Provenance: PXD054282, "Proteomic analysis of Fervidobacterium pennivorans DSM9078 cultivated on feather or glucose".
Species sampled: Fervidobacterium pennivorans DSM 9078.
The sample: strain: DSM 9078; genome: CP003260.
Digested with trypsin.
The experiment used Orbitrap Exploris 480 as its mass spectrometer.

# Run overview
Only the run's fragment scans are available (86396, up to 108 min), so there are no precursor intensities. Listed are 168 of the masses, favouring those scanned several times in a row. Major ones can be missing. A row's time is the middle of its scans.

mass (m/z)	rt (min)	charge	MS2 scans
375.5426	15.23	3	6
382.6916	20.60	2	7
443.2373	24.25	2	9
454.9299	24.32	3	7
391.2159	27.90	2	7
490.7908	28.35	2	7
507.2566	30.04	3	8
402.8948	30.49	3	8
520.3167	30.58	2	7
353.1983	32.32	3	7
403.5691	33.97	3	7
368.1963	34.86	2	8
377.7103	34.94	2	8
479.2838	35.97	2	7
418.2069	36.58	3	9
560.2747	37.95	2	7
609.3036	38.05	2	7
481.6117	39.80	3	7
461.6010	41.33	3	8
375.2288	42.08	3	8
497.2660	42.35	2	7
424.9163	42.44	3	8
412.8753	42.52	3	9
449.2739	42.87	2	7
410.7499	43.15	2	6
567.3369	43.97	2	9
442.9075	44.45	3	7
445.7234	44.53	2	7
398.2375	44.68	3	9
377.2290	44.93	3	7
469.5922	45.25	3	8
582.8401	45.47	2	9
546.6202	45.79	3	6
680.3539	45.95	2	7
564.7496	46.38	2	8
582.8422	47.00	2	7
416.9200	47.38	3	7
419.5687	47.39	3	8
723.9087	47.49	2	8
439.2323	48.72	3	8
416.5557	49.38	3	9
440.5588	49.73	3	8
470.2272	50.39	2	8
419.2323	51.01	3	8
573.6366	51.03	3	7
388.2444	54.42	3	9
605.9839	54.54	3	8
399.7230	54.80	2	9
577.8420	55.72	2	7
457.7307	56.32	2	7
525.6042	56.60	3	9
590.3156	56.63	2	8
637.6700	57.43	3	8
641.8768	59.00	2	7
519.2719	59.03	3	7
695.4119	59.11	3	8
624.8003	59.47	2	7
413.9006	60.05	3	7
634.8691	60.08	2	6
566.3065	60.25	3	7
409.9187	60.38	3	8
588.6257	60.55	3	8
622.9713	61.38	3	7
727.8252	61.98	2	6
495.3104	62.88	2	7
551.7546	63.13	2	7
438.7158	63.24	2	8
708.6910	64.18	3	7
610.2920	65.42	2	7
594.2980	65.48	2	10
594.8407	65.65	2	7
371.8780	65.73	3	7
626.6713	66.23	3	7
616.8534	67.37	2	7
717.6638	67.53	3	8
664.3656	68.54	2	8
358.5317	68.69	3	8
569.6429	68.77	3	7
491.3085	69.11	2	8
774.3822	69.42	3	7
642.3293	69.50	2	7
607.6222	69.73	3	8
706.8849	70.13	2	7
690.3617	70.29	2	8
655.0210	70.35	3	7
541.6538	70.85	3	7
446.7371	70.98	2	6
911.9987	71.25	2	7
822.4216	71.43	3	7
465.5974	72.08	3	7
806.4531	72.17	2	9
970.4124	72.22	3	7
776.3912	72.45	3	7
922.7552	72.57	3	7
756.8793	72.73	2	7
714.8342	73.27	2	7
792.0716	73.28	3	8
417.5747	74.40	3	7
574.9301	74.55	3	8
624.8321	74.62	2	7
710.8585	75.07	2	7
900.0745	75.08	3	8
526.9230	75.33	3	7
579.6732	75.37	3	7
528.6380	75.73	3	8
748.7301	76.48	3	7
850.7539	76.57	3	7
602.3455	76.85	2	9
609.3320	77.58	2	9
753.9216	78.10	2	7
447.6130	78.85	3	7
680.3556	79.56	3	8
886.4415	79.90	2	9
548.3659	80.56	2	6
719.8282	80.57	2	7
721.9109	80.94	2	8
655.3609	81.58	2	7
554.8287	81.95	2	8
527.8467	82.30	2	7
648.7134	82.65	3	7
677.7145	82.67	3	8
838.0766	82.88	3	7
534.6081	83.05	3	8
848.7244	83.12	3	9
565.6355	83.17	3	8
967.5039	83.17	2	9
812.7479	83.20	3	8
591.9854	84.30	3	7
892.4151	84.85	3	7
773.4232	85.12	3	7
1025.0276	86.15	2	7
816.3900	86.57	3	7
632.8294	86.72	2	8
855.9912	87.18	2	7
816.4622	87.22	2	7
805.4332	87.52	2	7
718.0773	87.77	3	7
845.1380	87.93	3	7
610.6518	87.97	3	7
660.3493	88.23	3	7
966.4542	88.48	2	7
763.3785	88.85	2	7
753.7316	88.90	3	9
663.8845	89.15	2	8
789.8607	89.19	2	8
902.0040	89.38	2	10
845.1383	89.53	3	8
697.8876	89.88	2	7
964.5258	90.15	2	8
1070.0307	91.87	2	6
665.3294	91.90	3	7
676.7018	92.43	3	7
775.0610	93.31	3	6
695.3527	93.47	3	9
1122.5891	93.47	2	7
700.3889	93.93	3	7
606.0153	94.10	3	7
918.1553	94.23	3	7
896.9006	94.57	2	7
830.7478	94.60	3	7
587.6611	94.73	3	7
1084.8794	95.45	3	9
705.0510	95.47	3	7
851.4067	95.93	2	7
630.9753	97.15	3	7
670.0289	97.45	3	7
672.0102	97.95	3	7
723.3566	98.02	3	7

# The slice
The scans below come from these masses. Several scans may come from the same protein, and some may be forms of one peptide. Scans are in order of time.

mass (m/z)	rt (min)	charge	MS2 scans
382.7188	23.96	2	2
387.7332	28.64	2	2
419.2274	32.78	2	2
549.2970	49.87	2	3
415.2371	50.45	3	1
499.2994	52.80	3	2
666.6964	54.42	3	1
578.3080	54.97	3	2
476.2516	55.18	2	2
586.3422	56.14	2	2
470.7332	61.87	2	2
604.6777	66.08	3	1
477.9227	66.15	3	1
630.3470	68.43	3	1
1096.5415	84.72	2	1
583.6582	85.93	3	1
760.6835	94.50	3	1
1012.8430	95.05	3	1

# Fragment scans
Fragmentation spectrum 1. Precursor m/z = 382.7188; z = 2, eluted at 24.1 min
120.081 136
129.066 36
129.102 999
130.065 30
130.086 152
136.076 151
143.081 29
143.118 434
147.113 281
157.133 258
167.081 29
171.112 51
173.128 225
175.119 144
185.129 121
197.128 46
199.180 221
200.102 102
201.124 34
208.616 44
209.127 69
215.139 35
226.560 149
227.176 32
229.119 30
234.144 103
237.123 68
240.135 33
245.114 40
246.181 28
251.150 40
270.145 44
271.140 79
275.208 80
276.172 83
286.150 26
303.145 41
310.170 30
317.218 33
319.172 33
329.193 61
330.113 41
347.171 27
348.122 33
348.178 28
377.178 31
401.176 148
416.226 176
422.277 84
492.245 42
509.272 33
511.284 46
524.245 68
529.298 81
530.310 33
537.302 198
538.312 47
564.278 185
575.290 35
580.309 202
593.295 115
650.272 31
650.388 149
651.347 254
ID: LAAQFSK (fair, 80%)
Source protein: Rqc2 homolog RqcH (rqcH, H9UBP6), if the peptide is right
Matched peaks:
y1 147.113
y2 234.144
y4 509.272
y5 580.309
y6 651.347
b2 185.129
y1-H2O 129.102
y1-NH3 130.086
y4-NH3 492.245
a2 157.133
internal AAQ 271.140
internal AQF 347.171
immonium F 120.081

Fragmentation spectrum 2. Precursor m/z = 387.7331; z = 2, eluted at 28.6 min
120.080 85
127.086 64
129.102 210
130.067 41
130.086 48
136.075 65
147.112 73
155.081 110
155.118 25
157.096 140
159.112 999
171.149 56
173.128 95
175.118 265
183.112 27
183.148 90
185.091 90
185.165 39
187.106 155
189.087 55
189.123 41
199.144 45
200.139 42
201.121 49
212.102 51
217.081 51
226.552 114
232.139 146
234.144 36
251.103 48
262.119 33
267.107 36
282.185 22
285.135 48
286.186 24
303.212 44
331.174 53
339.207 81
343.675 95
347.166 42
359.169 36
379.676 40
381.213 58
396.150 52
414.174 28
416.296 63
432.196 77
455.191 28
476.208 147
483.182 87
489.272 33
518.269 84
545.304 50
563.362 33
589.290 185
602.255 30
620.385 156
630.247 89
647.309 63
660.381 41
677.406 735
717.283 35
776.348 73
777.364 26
ID: unknown

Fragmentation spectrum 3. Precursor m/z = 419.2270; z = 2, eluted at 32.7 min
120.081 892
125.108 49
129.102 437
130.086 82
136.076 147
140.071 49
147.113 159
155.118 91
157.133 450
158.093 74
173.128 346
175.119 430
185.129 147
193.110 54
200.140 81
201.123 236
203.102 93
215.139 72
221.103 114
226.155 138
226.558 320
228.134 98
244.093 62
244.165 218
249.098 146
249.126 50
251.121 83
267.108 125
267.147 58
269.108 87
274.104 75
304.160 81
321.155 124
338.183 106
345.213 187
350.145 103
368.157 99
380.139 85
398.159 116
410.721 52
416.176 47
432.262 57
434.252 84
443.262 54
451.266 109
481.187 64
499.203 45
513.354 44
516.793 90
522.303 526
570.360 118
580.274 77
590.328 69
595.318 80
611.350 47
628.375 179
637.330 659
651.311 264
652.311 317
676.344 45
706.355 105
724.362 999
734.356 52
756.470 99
ID: LSDALYR (firm, 99%)
Source protein: Rqc2 homolog RqcH (rqcH, H9UBP6)
Matched peaks:
y1 175.119
y2 338.183
y3 451.266
y4 522.303
y5 637.330
y6 724.362
b2 201.123
y1-NH3 158.093
y2-NH3 321.155
y6-H2O 706.355
a2 173.128
internal SDA 274.104
immonium Y 136.076

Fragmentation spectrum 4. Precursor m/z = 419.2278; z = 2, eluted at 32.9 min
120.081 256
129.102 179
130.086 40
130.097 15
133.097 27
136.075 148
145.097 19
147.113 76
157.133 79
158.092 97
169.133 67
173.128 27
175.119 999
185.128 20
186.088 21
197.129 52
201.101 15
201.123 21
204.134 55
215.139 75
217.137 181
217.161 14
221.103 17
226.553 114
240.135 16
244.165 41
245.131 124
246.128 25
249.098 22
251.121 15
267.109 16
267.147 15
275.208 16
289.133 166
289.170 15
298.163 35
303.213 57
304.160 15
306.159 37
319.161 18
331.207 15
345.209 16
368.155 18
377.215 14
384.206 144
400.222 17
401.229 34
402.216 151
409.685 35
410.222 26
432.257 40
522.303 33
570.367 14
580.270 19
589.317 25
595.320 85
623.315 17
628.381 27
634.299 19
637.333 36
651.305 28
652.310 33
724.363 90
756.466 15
The same precursor as scan 3 and at about the same time. The peaks in common include scan 3's b2, y1, y4, y5 and y6.
ID: LSDALYR (good, 90%)
Source protein: Rqc2 homolog RqcH (rqcH, H9UBP6)
Matched peaks:
y1 175.119
y4 522.303
y5 637.333
y6 724.363
b2 201.123
y1-NH3 158.092
a2 173.128
prec-H2O²⁺ 410.222
immonium Y 136.075

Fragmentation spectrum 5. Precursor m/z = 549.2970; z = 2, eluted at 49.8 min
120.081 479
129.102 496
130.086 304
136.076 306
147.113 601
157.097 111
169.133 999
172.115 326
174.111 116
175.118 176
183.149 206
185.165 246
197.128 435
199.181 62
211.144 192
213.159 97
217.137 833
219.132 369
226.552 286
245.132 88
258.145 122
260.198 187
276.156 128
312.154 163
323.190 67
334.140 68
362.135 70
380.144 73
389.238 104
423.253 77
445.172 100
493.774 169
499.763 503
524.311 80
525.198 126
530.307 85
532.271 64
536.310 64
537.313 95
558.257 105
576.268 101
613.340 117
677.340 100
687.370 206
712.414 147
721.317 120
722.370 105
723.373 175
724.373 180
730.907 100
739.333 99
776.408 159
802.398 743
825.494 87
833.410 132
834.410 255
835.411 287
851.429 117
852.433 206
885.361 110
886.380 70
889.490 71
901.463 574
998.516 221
ID: VPVDYTYIK (firm, 99%)
Source protein: Rqc2 homolog RqcH (rqcH, H9UBP6)
Matched peaks:
y1 147.113
y2 260.198
y4 524.311
y5 687.370
y6 802.398
y7 901.463
y8 998.516
y8²⁺ 499.763
b2 197.128
y1-H2O 129.102
y1-NH3 130.086
a2 169.133
internal PVD 312.154
internal DYT-H2O 362.135
internal DYT 380.144
internal PVDYT 576.268
internal PVDYTY 739.333
immonium Y 136.076

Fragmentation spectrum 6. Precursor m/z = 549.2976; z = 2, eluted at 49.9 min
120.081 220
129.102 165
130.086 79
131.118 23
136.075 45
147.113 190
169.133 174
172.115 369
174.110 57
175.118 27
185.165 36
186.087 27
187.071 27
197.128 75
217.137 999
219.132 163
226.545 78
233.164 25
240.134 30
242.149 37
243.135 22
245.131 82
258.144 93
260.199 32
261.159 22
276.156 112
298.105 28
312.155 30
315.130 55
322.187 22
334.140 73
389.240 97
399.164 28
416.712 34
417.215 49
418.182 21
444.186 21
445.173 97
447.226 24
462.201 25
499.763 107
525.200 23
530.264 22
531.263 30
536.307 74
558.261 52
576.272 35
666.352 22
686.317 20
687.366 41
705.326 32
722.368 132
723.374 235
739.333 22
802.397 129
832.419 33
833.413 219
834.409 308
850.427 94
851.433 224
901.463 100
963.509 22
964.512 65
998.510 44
Same precursor as scan 5 and at about the same time. Recurring here: that scan's b2, y1, y2, y5, y6, y7, y8 and y8²⁺.
ID: VPVDYTYIK (firm, 99%)
Source protein: Rqc2 homolog RqcH (rqcH, H9UBP6)
Matched peaks:
y1 147.113
y2 260.199
y5 687.366
y6 802.397
y7 901.463
y8 998.510
y8²⁺ 499.763
b2 197.128
y1-H2O 129.102
y1-NH3 130.086
a2 169.133
immonium Y 136.075
Further peaks fit a co-eluting peptide: MIQGEFLEK/2 at m/z 547.78, with b2 245.131, y2 276.156, y3 389.240, y4 536.307, y6 722.368, y7 850.427, y8 963.509

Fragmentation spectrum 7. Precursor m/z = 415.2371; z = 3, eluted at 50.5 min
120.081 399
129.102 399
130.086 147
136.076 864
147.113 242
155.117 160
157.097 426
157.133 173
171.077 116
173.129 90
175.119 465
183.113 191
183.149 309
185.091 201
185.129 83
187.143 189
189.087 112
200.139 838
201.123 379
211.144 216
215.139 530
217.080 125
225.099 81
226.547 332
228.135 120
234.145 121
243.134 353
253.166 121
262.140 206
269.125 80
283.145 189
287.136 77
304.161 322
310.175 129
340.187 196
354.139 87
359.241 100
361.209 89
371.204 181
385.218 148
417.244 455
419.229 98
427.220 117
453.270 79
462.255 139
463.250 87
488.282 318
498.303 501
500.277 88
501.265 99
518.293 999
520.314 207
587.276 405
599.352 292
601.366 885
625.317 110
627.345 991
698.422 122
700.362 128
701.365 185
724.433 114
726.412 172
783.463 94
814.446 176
ID: LRIDEVTLER (firm, 99%)
Source protein: Rqc2 homolog RqcH (rqcH, H9UBP6)
Matched peaks:
y1 175.119
y2 304.161
y3 417.244
y4 518.293
b4 498.303
b5 627.345
b6 726.412
y2-NH3 287.136
y4-H2O 500.277
y4-NH3 501.265
y5-H2O 599.352
b2-NH3 253.166
a6 698.422
internal RID 385.218
Further peaks fit a co-eluting peptide: SPLELLSEHSK/3 at m/z 413.89, with y1 147.113, b2 185.091, y2 234.145, y3 371.204, b4 427.220, y5 587.276, y6 700.362

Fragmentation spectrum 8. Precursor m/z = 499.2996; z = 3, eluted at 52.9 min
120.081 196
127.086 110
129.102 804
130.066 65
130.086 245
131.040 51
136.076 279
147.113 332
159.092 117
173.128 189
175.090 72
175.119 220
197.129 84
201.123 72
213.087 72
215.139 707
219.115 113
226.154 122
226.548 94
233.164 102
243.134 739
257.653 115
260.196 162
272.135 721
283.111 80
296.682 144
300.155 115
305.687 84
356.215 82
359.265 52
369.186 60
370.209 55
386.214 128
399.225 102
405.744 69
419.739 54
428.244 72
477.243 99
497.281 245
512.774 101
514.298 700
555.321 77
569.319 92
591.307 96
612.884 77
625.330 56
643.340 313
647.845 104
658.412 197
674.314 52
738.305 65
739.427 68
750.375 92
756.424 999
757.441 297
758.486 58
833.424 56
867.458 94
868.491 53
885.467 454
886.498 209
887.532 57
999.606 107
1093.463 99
ID: KLEGLS[-18.0106]EREIVLK (speculative, 15%); KLEGLSE[-18.0106]REIVLK (speculative, 10%); KLEGLSERE[-18.0106]IVLK (speculative, 10%)
Source protein: Rqc2 homolog RqcH (rqcH, H9UBP6), if the peptide is right
Matched peaks (best match):
y1 147.113
y2 260.196
y3 359.265
b4 428.244
b6²⁺ 305.687
b7²⁺ 370.209
b9²⁺ 512.774
b10²⁺ 569.319
y1-H2O 129.102
y1-NH3 130.086
b6-H2O²⁺ 296.682

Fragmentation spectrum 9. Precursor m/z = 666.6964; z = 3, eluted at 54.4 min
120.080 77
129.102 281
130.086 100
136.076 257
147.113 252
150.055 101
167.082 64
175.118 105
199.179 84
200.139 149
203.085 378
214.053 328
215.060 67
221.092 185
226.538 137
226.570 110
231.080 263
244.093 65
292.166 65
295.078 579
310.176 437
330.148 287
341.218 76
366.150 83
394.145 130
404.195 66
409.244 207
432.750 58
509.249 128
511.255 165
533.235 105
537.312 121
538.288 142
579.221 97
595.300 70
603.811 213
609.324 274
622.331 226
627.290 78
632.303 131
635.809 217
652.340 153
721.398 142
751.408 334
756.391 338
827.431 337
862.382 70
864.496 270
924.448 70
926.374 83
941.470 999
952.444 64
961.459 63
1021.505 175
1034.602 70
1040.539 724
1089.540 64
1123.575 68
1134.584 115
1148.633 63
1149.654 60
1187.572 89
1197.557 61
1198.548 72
ID: HSNAVLVENGLIVDAYKR (firm, 99%)
Source protein: Rqc2 homolog RqcH (rqcH, H9UBP6)
Matched peaks:
y1 175.118
y4 537.312
y5 652.340
y6 751.408
y7 864.496
y7²⁺ 432.750
y9 1034.602
y10 1148.633
b5 509.249
b6 622.331
b7 721.398
b10 1021.505
b10²⁺ 511.255
b11 1134.584
immonium Y 136.076

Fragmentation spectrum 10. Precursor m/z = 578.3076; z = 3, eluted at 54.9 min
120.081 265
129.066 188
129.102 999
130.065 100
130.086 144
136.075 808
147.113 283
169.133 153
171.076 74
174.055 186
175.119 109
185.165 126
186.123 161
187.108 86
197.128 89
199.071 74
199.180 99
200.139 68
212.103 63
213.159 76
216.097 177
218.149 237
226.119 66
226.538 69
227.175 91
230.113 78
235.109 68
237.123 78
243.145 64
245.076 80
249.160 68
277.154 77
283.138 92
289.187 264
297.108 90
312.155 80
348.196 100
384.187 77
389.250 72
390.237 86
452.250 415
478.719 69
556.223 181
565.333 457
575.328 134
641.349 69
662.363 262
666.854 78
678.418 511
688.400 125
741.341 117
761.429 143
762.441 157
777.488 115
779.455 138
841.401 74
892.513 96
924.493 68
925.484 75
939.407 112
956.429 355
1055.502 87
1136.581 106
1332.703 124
ID: TNGKPVDEDVLLYAAK (firm, 99%)
Source protein: Rqc2 homolog RqcH (rqcH, H9UBP6)
Matched peaks:
y1 147.113
y2 218.149
y3 289.187
y4 452.250
y5 565.333
y6 678.418
y7 777.488
y7²⁺ 389.250
y8 892.513
y10 1136.581
y12 1332.703
y12²⁺ 666.854
b2 216.097
b8 841.401
b9 956.429
b9²⁺ 478.719
b10 1055.502
y1-H2O 129.102
y1-NH3 130.086
y2-H2O 200.139
b2-NH3 199.071
b4-NH3 384.187
b9-NH3 939.407
internal PV-CO 169.133
internal VL-CO 185.165
internal GK 186.123
internal PV 197.128
internal LL-CO 199.180
internal VL 213.159
internal LL 227.175
internal YA 235.109
internal DE 245.076
internal LY-CO 249.160
internal LY 277.154
internal PVD 312.155
internal LLY 390.237
internal PVDED 556.223
immonium Y 136.075

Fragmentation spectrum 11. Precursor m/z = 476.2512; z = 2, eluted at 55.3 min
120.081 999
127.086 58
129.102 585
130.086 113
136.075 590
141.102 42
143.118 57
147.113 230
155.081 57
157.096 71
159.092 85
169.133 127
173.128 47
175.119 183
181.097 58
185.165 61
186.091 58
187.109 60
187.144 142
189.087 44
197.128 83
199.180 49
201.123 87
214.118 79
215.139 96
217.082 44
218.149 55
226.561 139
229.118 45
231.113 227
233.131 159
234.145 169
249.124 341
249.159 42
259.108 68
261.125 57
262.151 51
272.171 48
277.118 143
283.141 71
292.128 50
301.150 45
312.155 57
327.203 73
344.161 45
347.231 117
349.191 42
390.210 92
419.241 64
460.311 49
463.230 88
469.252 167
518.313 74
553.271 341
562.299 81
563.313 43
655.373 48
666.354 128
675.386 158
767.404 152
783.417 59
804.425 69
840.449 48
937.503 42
ID: none found

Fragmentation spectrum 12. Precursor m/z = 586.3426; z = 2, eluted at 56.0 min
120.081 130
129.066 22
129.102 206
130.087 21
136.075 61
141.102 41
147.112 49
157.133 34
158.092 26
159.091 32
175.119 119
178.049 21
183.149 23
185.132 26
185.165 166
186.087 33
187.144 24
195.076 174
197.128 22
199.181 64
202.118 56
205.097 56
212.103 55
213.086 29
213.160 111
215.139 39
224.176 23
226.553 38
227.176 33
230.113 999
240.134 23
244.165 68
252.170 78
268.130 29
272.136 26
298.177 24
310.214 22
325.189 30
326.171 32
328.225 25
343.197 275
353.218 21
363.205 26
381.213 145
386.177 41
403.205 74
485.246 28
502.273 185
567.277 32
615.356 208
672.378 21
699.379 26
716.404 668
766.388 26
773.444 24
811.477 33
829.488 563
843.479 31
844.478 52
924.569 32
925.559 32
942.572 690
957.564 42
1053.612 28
ID: TQLLTIVNNR (firm, 99%)
Source protein: Rqc2 homolog RqcH (rqcH, H9UBP6)
Matched peaks:
y1 175.119
y3 403.205
y4 502.273
y5 615.356
y6 716.404
y7 829.488
y8 942.572
b2 230.113
b3 343.197
y1-NH3 158.092
y2-NH3 272.136
y3-NH3 386.177
y4-NH3 485.246
y6-NH3 699.379
y7-H2O 811.477
y8-H2O 924.569
y9-NH3 1053.612
b2-H2O 212.103
b2-NH3 213.086
b3-H2O 325.189
b3-NH3 326.171
a2 202.118
internal IV-CO 185.165
internal LT-CO 187.144
internal LT-H2O 197.128
internal LL-CO 199.181
internal IV 213.160
internal LT 215.139
internal LL 227.176
internal LLT-H2O 310.214
internal LLT 328.225

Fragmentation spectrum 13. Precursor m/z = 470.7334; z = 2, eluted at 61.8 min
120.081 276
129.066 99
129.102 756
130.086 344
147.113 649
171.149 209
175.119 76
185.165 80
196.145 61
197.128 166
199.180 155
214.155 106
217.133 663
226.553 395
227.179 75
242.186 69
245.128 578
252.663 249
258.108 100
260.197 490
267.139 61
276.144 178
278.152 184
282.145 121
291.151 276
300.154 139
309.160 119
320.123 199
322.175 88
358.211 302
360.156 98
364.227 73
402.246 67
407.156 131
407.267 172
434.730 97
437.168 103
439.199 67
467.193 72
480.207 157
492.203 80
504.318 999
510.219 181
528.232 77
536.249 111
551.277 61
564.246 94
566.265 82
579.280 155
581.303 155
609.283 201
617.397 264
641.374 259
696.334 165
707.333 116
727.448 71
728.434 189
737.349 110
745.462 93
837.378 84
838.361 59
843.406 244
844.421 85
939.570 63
ID: PFDGFVMK (firm, 99%)
Source protein: Rqc2 homolog RqcH (rqcH, H9UBP6)
Matched peaks:
y1 147.113
y2 278.152
y5 581.303
y6 696.334
y7 843.406
b2 245.128
b3 360.156
b5 564.246
y1-H2O 129.102
y1-NH3 130.086
a2 217.133
a5 536.249
internal FDG 320.123
internal FDGF 467.193
immonium F 120.081

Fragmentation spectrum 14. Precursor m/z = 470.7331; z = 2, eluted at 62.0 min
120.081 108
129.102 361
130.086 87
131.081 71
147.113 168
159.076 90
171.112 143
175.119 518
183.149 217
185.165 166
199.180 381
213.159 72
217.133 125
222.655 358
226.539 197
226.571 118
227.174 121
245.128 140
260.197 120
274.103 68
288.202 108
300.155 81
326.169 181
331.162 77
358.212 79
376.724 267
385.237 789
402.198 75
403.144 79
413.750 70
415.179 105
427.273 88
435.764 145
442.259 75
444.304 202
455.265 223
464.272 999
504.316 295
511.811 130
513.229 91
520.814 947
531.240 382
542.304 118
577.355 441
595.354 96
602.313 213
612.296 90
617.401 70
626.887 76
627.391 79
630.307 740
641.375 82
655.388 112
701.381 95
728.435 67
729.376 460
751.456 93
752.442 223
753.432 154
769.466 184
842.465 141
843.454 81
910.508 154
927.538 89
ID: PFDGFVMK (fair, 80%)
Source protein: Rqc2 homolog RqcH (rqcH, H9UBP6), if the peptide is right
Matched peaks:
y1 147.113
b2 245.128
y1-H2O 129.102
y1-NH3 130.086
a2 217.133
immonium F 120.081

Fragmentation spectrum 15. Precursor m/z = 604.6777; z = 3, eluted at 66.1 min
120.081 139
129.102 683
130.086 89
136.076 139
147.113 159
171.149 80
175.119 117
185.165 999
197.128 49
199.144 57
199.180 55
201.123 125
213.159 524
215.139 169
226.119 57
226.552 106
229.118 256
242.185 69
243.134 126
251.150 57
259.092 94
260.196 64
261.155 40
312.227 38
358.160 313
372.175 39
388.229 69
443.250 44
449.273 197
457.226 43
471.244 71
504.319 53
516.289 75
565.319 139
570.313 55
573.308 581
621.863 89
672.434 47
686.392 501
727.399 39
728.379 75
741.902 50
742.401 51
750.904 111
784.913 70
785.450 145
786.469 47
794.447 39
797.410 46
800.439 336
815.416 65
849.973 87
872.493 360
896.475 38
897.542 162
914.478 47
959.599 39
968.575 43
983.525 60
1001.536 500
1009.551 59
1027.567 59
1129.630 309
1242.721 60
ID: IVVEEIKESVLGQNVR (firm, 99%)
Source protein: Rqc2 homolog RqcH (rqcH, H9UBP6)
Matched peaks:
y1 175.119
y3 388.229
y4 516.289
y5 573.308
y6 686.392
y8 872.493
y9 1001.536
y10 1129.630
y10²⁺ 565.319
y11 1242.721
y11²⁺ 621.863
y13²⁺ 750.904
y14²⁺ 800.439
y15²⁺ 849.973
b2 213.159
b3 312.227
b5 570.313
b9 1027.567
y9-H2O 983.525
y13-H2O²⁺ 741.902
b9-H2O 1009.551
a2 185.165
internal VV-CO 171.149
internal VV 199.144
internal VE-CO 201.123
internal EI-CO 215.139
internal VE 229.118
internal IK 242.185
internal EI 243.134
internal EE 259.092
internal VEE 358.160
internal EEI 372.175
internal VVEE 457.226
internal VEEI 471.244
y13-H2O²⁺+i 742.401

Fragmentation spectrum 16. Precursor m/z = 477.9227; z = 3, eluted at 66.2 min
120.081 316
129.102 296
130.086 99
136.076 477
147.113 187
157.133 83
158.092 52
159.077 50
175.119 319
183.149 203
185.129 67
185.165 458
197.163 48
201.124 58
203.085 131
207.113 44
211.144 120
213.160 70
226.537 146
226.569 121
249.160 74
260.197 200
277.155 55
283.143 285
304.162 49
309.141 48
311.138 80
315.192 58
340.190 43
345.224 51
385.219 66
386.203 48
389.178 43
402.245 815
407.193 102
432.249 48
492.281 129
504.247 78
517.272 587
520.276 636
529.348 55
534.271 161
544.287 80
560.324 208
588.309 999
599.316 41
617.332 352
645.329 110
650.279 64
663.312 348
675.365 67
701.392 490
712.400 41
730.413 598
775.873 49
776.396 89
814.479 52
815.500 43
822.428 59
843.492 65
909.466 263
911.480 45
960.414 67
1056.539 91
ID: VIYFSFDKGDLK (firm, 98%)
Source protein: Rqc2 homolog RqcH (rqcH, H9UBP6)
Matched peaks:
y1 147.113
y2 260.197
y4 432.249
y6 675.365
y7 822.428
y8 909.466
y9 1056.539
b2 213.160
y1-H2O 129.102
y1-NH3 130.086
a2 185.165
immonium F 120.081
immonium Y 136.076
Further peaks fit a co-eluting peptide: KYDIPIIADGGIR/3 at m/z 477.60, with y1 175.119, y3 345.224, y4 402.245, b3 407.193, y5 517.272, b4 520.276, y6 588.309, b5 617.332, y7 701.392, b6 730.413, y8 814.479, b7 843.492

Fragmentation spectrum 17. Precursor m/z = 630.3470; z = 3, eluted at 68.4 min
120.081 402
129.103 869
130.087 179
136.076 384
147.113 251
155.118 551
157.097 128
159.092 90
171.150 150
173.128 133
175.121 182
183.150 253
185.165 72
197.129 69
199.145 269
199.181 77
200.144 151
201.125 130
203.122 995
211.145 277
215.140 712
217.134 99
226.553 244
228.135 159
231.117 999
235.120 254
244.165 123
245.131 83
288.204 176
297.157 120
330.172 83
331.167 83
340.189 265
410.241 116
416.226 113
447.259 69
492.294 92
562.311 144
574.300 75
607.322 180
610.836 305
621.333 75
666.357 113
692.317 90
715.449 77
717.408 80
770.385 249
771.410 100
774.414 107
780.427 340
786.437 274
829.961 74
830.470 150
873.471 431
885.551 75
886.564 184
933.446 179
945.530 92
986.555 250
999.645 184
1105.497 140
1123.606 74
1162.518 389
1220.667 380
ID: VMVPLEPHLSPIENSVK (firm, 99%)
Source protein: Rqc2 homolog RqcH (rqcH, H9UBP6)
Matched peaks:
y1 147.113
y4 447.259
y7 786.437
y8 873.471
y9 986.555
y10 1123.606
y10²⁺ 562.311
y11 1220.667
y11²⁺ 610.836
y14²⁺ 780.427
y15²⁺ 829.961
b2 231.117
y1-H2O 129.103
y1-NH3 130.087
y12-H2O²⁺ 666.357
a2 203.122
internal PLE 340.189
internal PLEPH 574.300

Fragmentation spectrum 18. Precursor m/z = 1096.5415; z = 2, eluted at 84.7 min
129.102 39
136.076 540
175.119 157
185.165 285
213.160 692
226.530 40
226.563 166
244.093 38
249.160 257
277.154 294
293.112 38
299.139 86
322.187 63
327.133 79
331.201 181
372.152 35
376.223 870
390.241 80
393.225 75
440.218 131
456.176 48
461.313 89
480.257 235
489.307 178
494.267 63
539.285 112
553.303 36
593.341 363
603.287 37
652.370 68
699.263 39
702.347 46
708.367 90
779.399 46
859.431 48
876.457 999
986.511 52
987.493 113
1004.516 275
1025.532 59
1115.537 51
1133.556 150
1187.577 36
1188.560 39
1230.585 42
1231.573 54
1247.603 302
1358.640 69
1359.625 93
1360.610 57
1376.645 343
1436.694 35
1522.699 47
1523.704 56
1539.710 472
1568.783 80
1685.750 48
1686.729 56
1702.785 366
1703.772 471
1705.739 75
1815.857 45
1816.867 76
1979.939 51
ID: VIYIYYENEQPADISAFR with an M+1 precursor (firm, 99%)
Source protein: Rqc2 homolog RqcH (rqcH, H9UBP6)
Matched peaks:
y1 175.119
y2 322.187
y3 393.225
y4 480.257
y5 593.341
y6 708.367
y7 779.399
y8 876.457
y9 1004.516
y10 1133.556
y11 1247.603
y12 1376.645
y13 1539.710
y14 1702.785
y15 1815.857
b2 213.160
b3 376.223
b4 489.307
b5 652.370
y8-NH3 859.431
y9-H2O 986.511
y9-NH3 987.493
y11-NH3 1230.585
y12-H2O 1358.640
y12-NH3 1359.625
y14-NH3 1685.750
a2 185.165
a4 461.313
internal EN 244.093
internal IY-CO 249.160
internal IY 277.154
internal YE 293.112
internal YY-CO 299.139
internal YY 327.133
internal NEQ 372.152
internal IYI 390.241
internal YIY 440.218
internal YYE 456.176
internal IYIY 553.303
immonium Y 136.076
y15+i 1816.867

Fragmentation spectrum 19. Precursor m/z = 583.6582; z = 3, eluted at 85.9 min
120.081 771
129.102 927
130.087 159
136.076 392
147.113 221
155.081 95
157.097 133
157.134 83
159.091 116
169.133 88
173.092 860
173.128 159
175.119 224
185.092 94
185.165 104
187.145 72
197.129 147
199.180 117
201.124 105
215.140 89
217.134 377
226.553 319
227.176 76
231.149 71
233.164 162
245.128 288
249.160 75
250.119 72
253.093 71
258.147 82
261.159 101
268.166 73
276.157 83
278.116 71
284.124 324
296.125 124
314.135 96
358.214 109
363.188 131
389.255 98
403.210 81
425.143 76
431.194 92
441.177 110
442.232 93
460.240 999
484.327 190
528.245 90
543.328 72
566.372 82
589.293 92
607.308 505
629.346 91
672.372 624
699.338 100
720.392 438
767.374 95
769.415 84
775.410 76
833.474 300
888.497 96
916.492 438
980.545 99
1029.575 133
ID: KIFPGEPFILFPSEK (firm, 99%)
Source protein: Rqc2 homolog RqcH (rqcH, H9UBP6)
Matched peaks:
y1 147.113
y2 276.157
y3 363.188
y4 460.240
y5 607.308
y6 720.392
y7 833.474
y8 980.545
b3 389.255
b5 543.328
b6 672.372
b8 916.492
b9 1029.575
y1-H2O 129.102
y1-NH3 130.087
y2-H2O 258.147
y3-H2O²⁺ 173.092
y4-H2O 442.232
y5-H2O 589.293
a8 888.497
internal PG 155.081
internal PS-CO 157.097
internal PS 185.092
internal IL-CO 199.180
internal FP-CO 217.134
internal IL 227.176
internal IF-CO 233.164
internal FP 245.128
internal IF 261.159
internal PGE 284.124
internal PSE-H2O 296.125
internal PSE 314.135
internal IFP 358.214
internal FPGE 431.194
internal PGEPF 528.245
immonium F 120.081

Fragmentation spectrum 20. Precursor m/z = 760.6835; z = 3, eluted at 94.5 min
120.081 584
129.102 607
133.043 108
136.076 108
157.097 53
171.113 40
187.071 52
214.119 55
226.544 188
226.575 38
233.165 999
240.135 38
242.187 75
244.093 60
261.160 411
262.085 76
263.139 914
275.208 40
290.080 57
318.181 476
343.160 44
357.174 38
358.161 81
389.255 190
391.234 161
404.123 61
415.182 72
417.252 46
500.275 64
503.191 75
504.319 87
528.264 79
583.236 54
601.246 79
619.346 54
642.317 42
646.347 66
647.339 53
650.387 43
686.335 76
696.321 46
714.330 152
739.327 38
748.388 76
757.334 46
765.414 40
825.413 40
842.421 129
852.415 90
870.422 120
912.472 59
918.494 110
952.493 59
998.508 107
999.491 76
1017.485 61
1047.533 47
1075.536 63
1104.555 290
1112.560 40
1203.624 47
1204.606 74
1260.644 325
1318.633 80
ID: C[+57.0215]ENVVSC[+57.0215]INEYFDFVEKK (firm, 99%)
Source protein: Rqc2 homolog RqcH (rqcH, H9UBP6)
Matched peaks:
y2 275.208
y5 650.387
y6 765.414
y8 1075.536
y10 1318.633
b2 290.080
b3 404.123
b4 503.191
y1-H2O 129.102
y6-NH3 748.388
a1 133.043
a2 262.085
immonium F 120.081
immonium Y 136.076

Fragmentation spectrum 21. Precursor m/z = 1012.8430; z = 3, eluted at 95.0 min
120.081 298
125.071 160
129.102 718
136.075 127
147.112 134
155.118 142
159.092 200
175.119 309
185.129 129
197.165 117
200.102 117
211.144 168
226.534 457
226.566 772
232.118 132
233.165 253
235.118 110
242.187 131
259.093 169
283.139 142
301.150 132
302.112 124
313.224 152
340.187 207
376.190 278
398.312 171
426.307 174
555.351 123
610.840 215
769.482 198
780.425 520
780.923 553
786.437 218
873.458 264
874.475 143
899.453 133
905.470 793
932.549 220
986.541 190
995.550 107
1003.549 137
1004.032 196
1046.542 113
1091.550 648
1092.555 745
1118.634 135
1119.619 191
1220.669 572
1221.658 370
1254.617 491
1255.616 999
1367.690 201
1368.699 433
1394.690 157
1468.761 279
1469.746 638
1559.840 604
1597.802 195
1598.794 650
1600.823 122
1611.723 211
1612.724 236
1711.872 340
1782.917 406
Against scan 17, the neutral mass is about 1147.49 Da heavier. Shared peaks include that scan's y1, y7, y8, y9, y11, y11²⁺ and y14²⁺.
ID: LFDWETNQNVMVPLEPHLSPIENSVK (good, 90%)
Source protein: Rqc2 homolog RqcH (rqcH, H9UBP6)
Matched peaks:
y1 147.112
y7 786.437
y8 873.458
y9 986.541
y11 1220.669
y11²⁺ 610.840
y14 1559.840
y14²⁺ 780.425
b3 376.190
y1-H2O 129.102
a2 233.165
immonium F 120.081
immonium W 159.092
y14²⁺+i 780.923

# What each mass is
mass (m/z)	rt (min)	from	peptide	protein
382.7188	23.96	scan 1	LAAQFSK (uncertain)	rqcH, if the peptide is right
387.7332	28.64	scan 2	no label	-
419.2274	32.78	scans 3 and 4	LSDALYR	rqcH
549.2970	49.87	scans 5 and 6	VPVDYTYIK	rqcH
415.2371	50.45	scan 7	LRIDEVTLER	rqcH
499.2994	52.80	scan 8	KLEGLS[-18.0106]EREIVLK (only a guess)	rqcH, if the peptide is right
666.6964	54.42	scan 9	HSNAVLVENGLIVDAYKR	rqcH
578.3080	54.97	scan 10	TNGKPVDEDVLLYAAK	rqcH
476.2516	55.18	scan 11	no label	-
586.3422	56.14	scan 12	TQLLTIVNNR	rqcH
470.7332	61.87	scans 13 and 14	PFDGFVMK	rqcH
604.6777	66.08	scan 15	IVVEEIKESVLGQNVR	rqcH
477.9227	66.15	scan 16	VIYFSFDKGDLK	rqcH
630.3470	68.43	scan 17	VMVPLEPHLSPIENSVK	rqcH
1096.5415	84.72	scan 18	VIYIYYENEQPADISAFR with an M+1 precursor	rqcH
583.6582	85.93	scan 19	KIFPGEPFILFPSEK	rqcH
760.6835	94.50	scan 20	C[+57.0215]ENVVSC[+57.0215]INEYFDFVEKK	rqcH
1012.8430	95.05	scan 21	LFDWETNQNVMVPLEPHLSPIENSVK	rqcH

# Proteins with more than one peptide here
- Scans 3, 4, 5, 6, 7, 9, 10, 12, 13, 15, 16, 17, 18, 19, 20 and 21: 14 peptides of Rqc2 homolog RqcH (rqcH, H9UBP6). These scans cover residues 2-25, 33-44, 120-137, 144-175, 239-256, 266-283, 291-300, 347-372, 497-512 and 526-534 of its 564 residues. Scans 1, 8 and 14 may belong here too.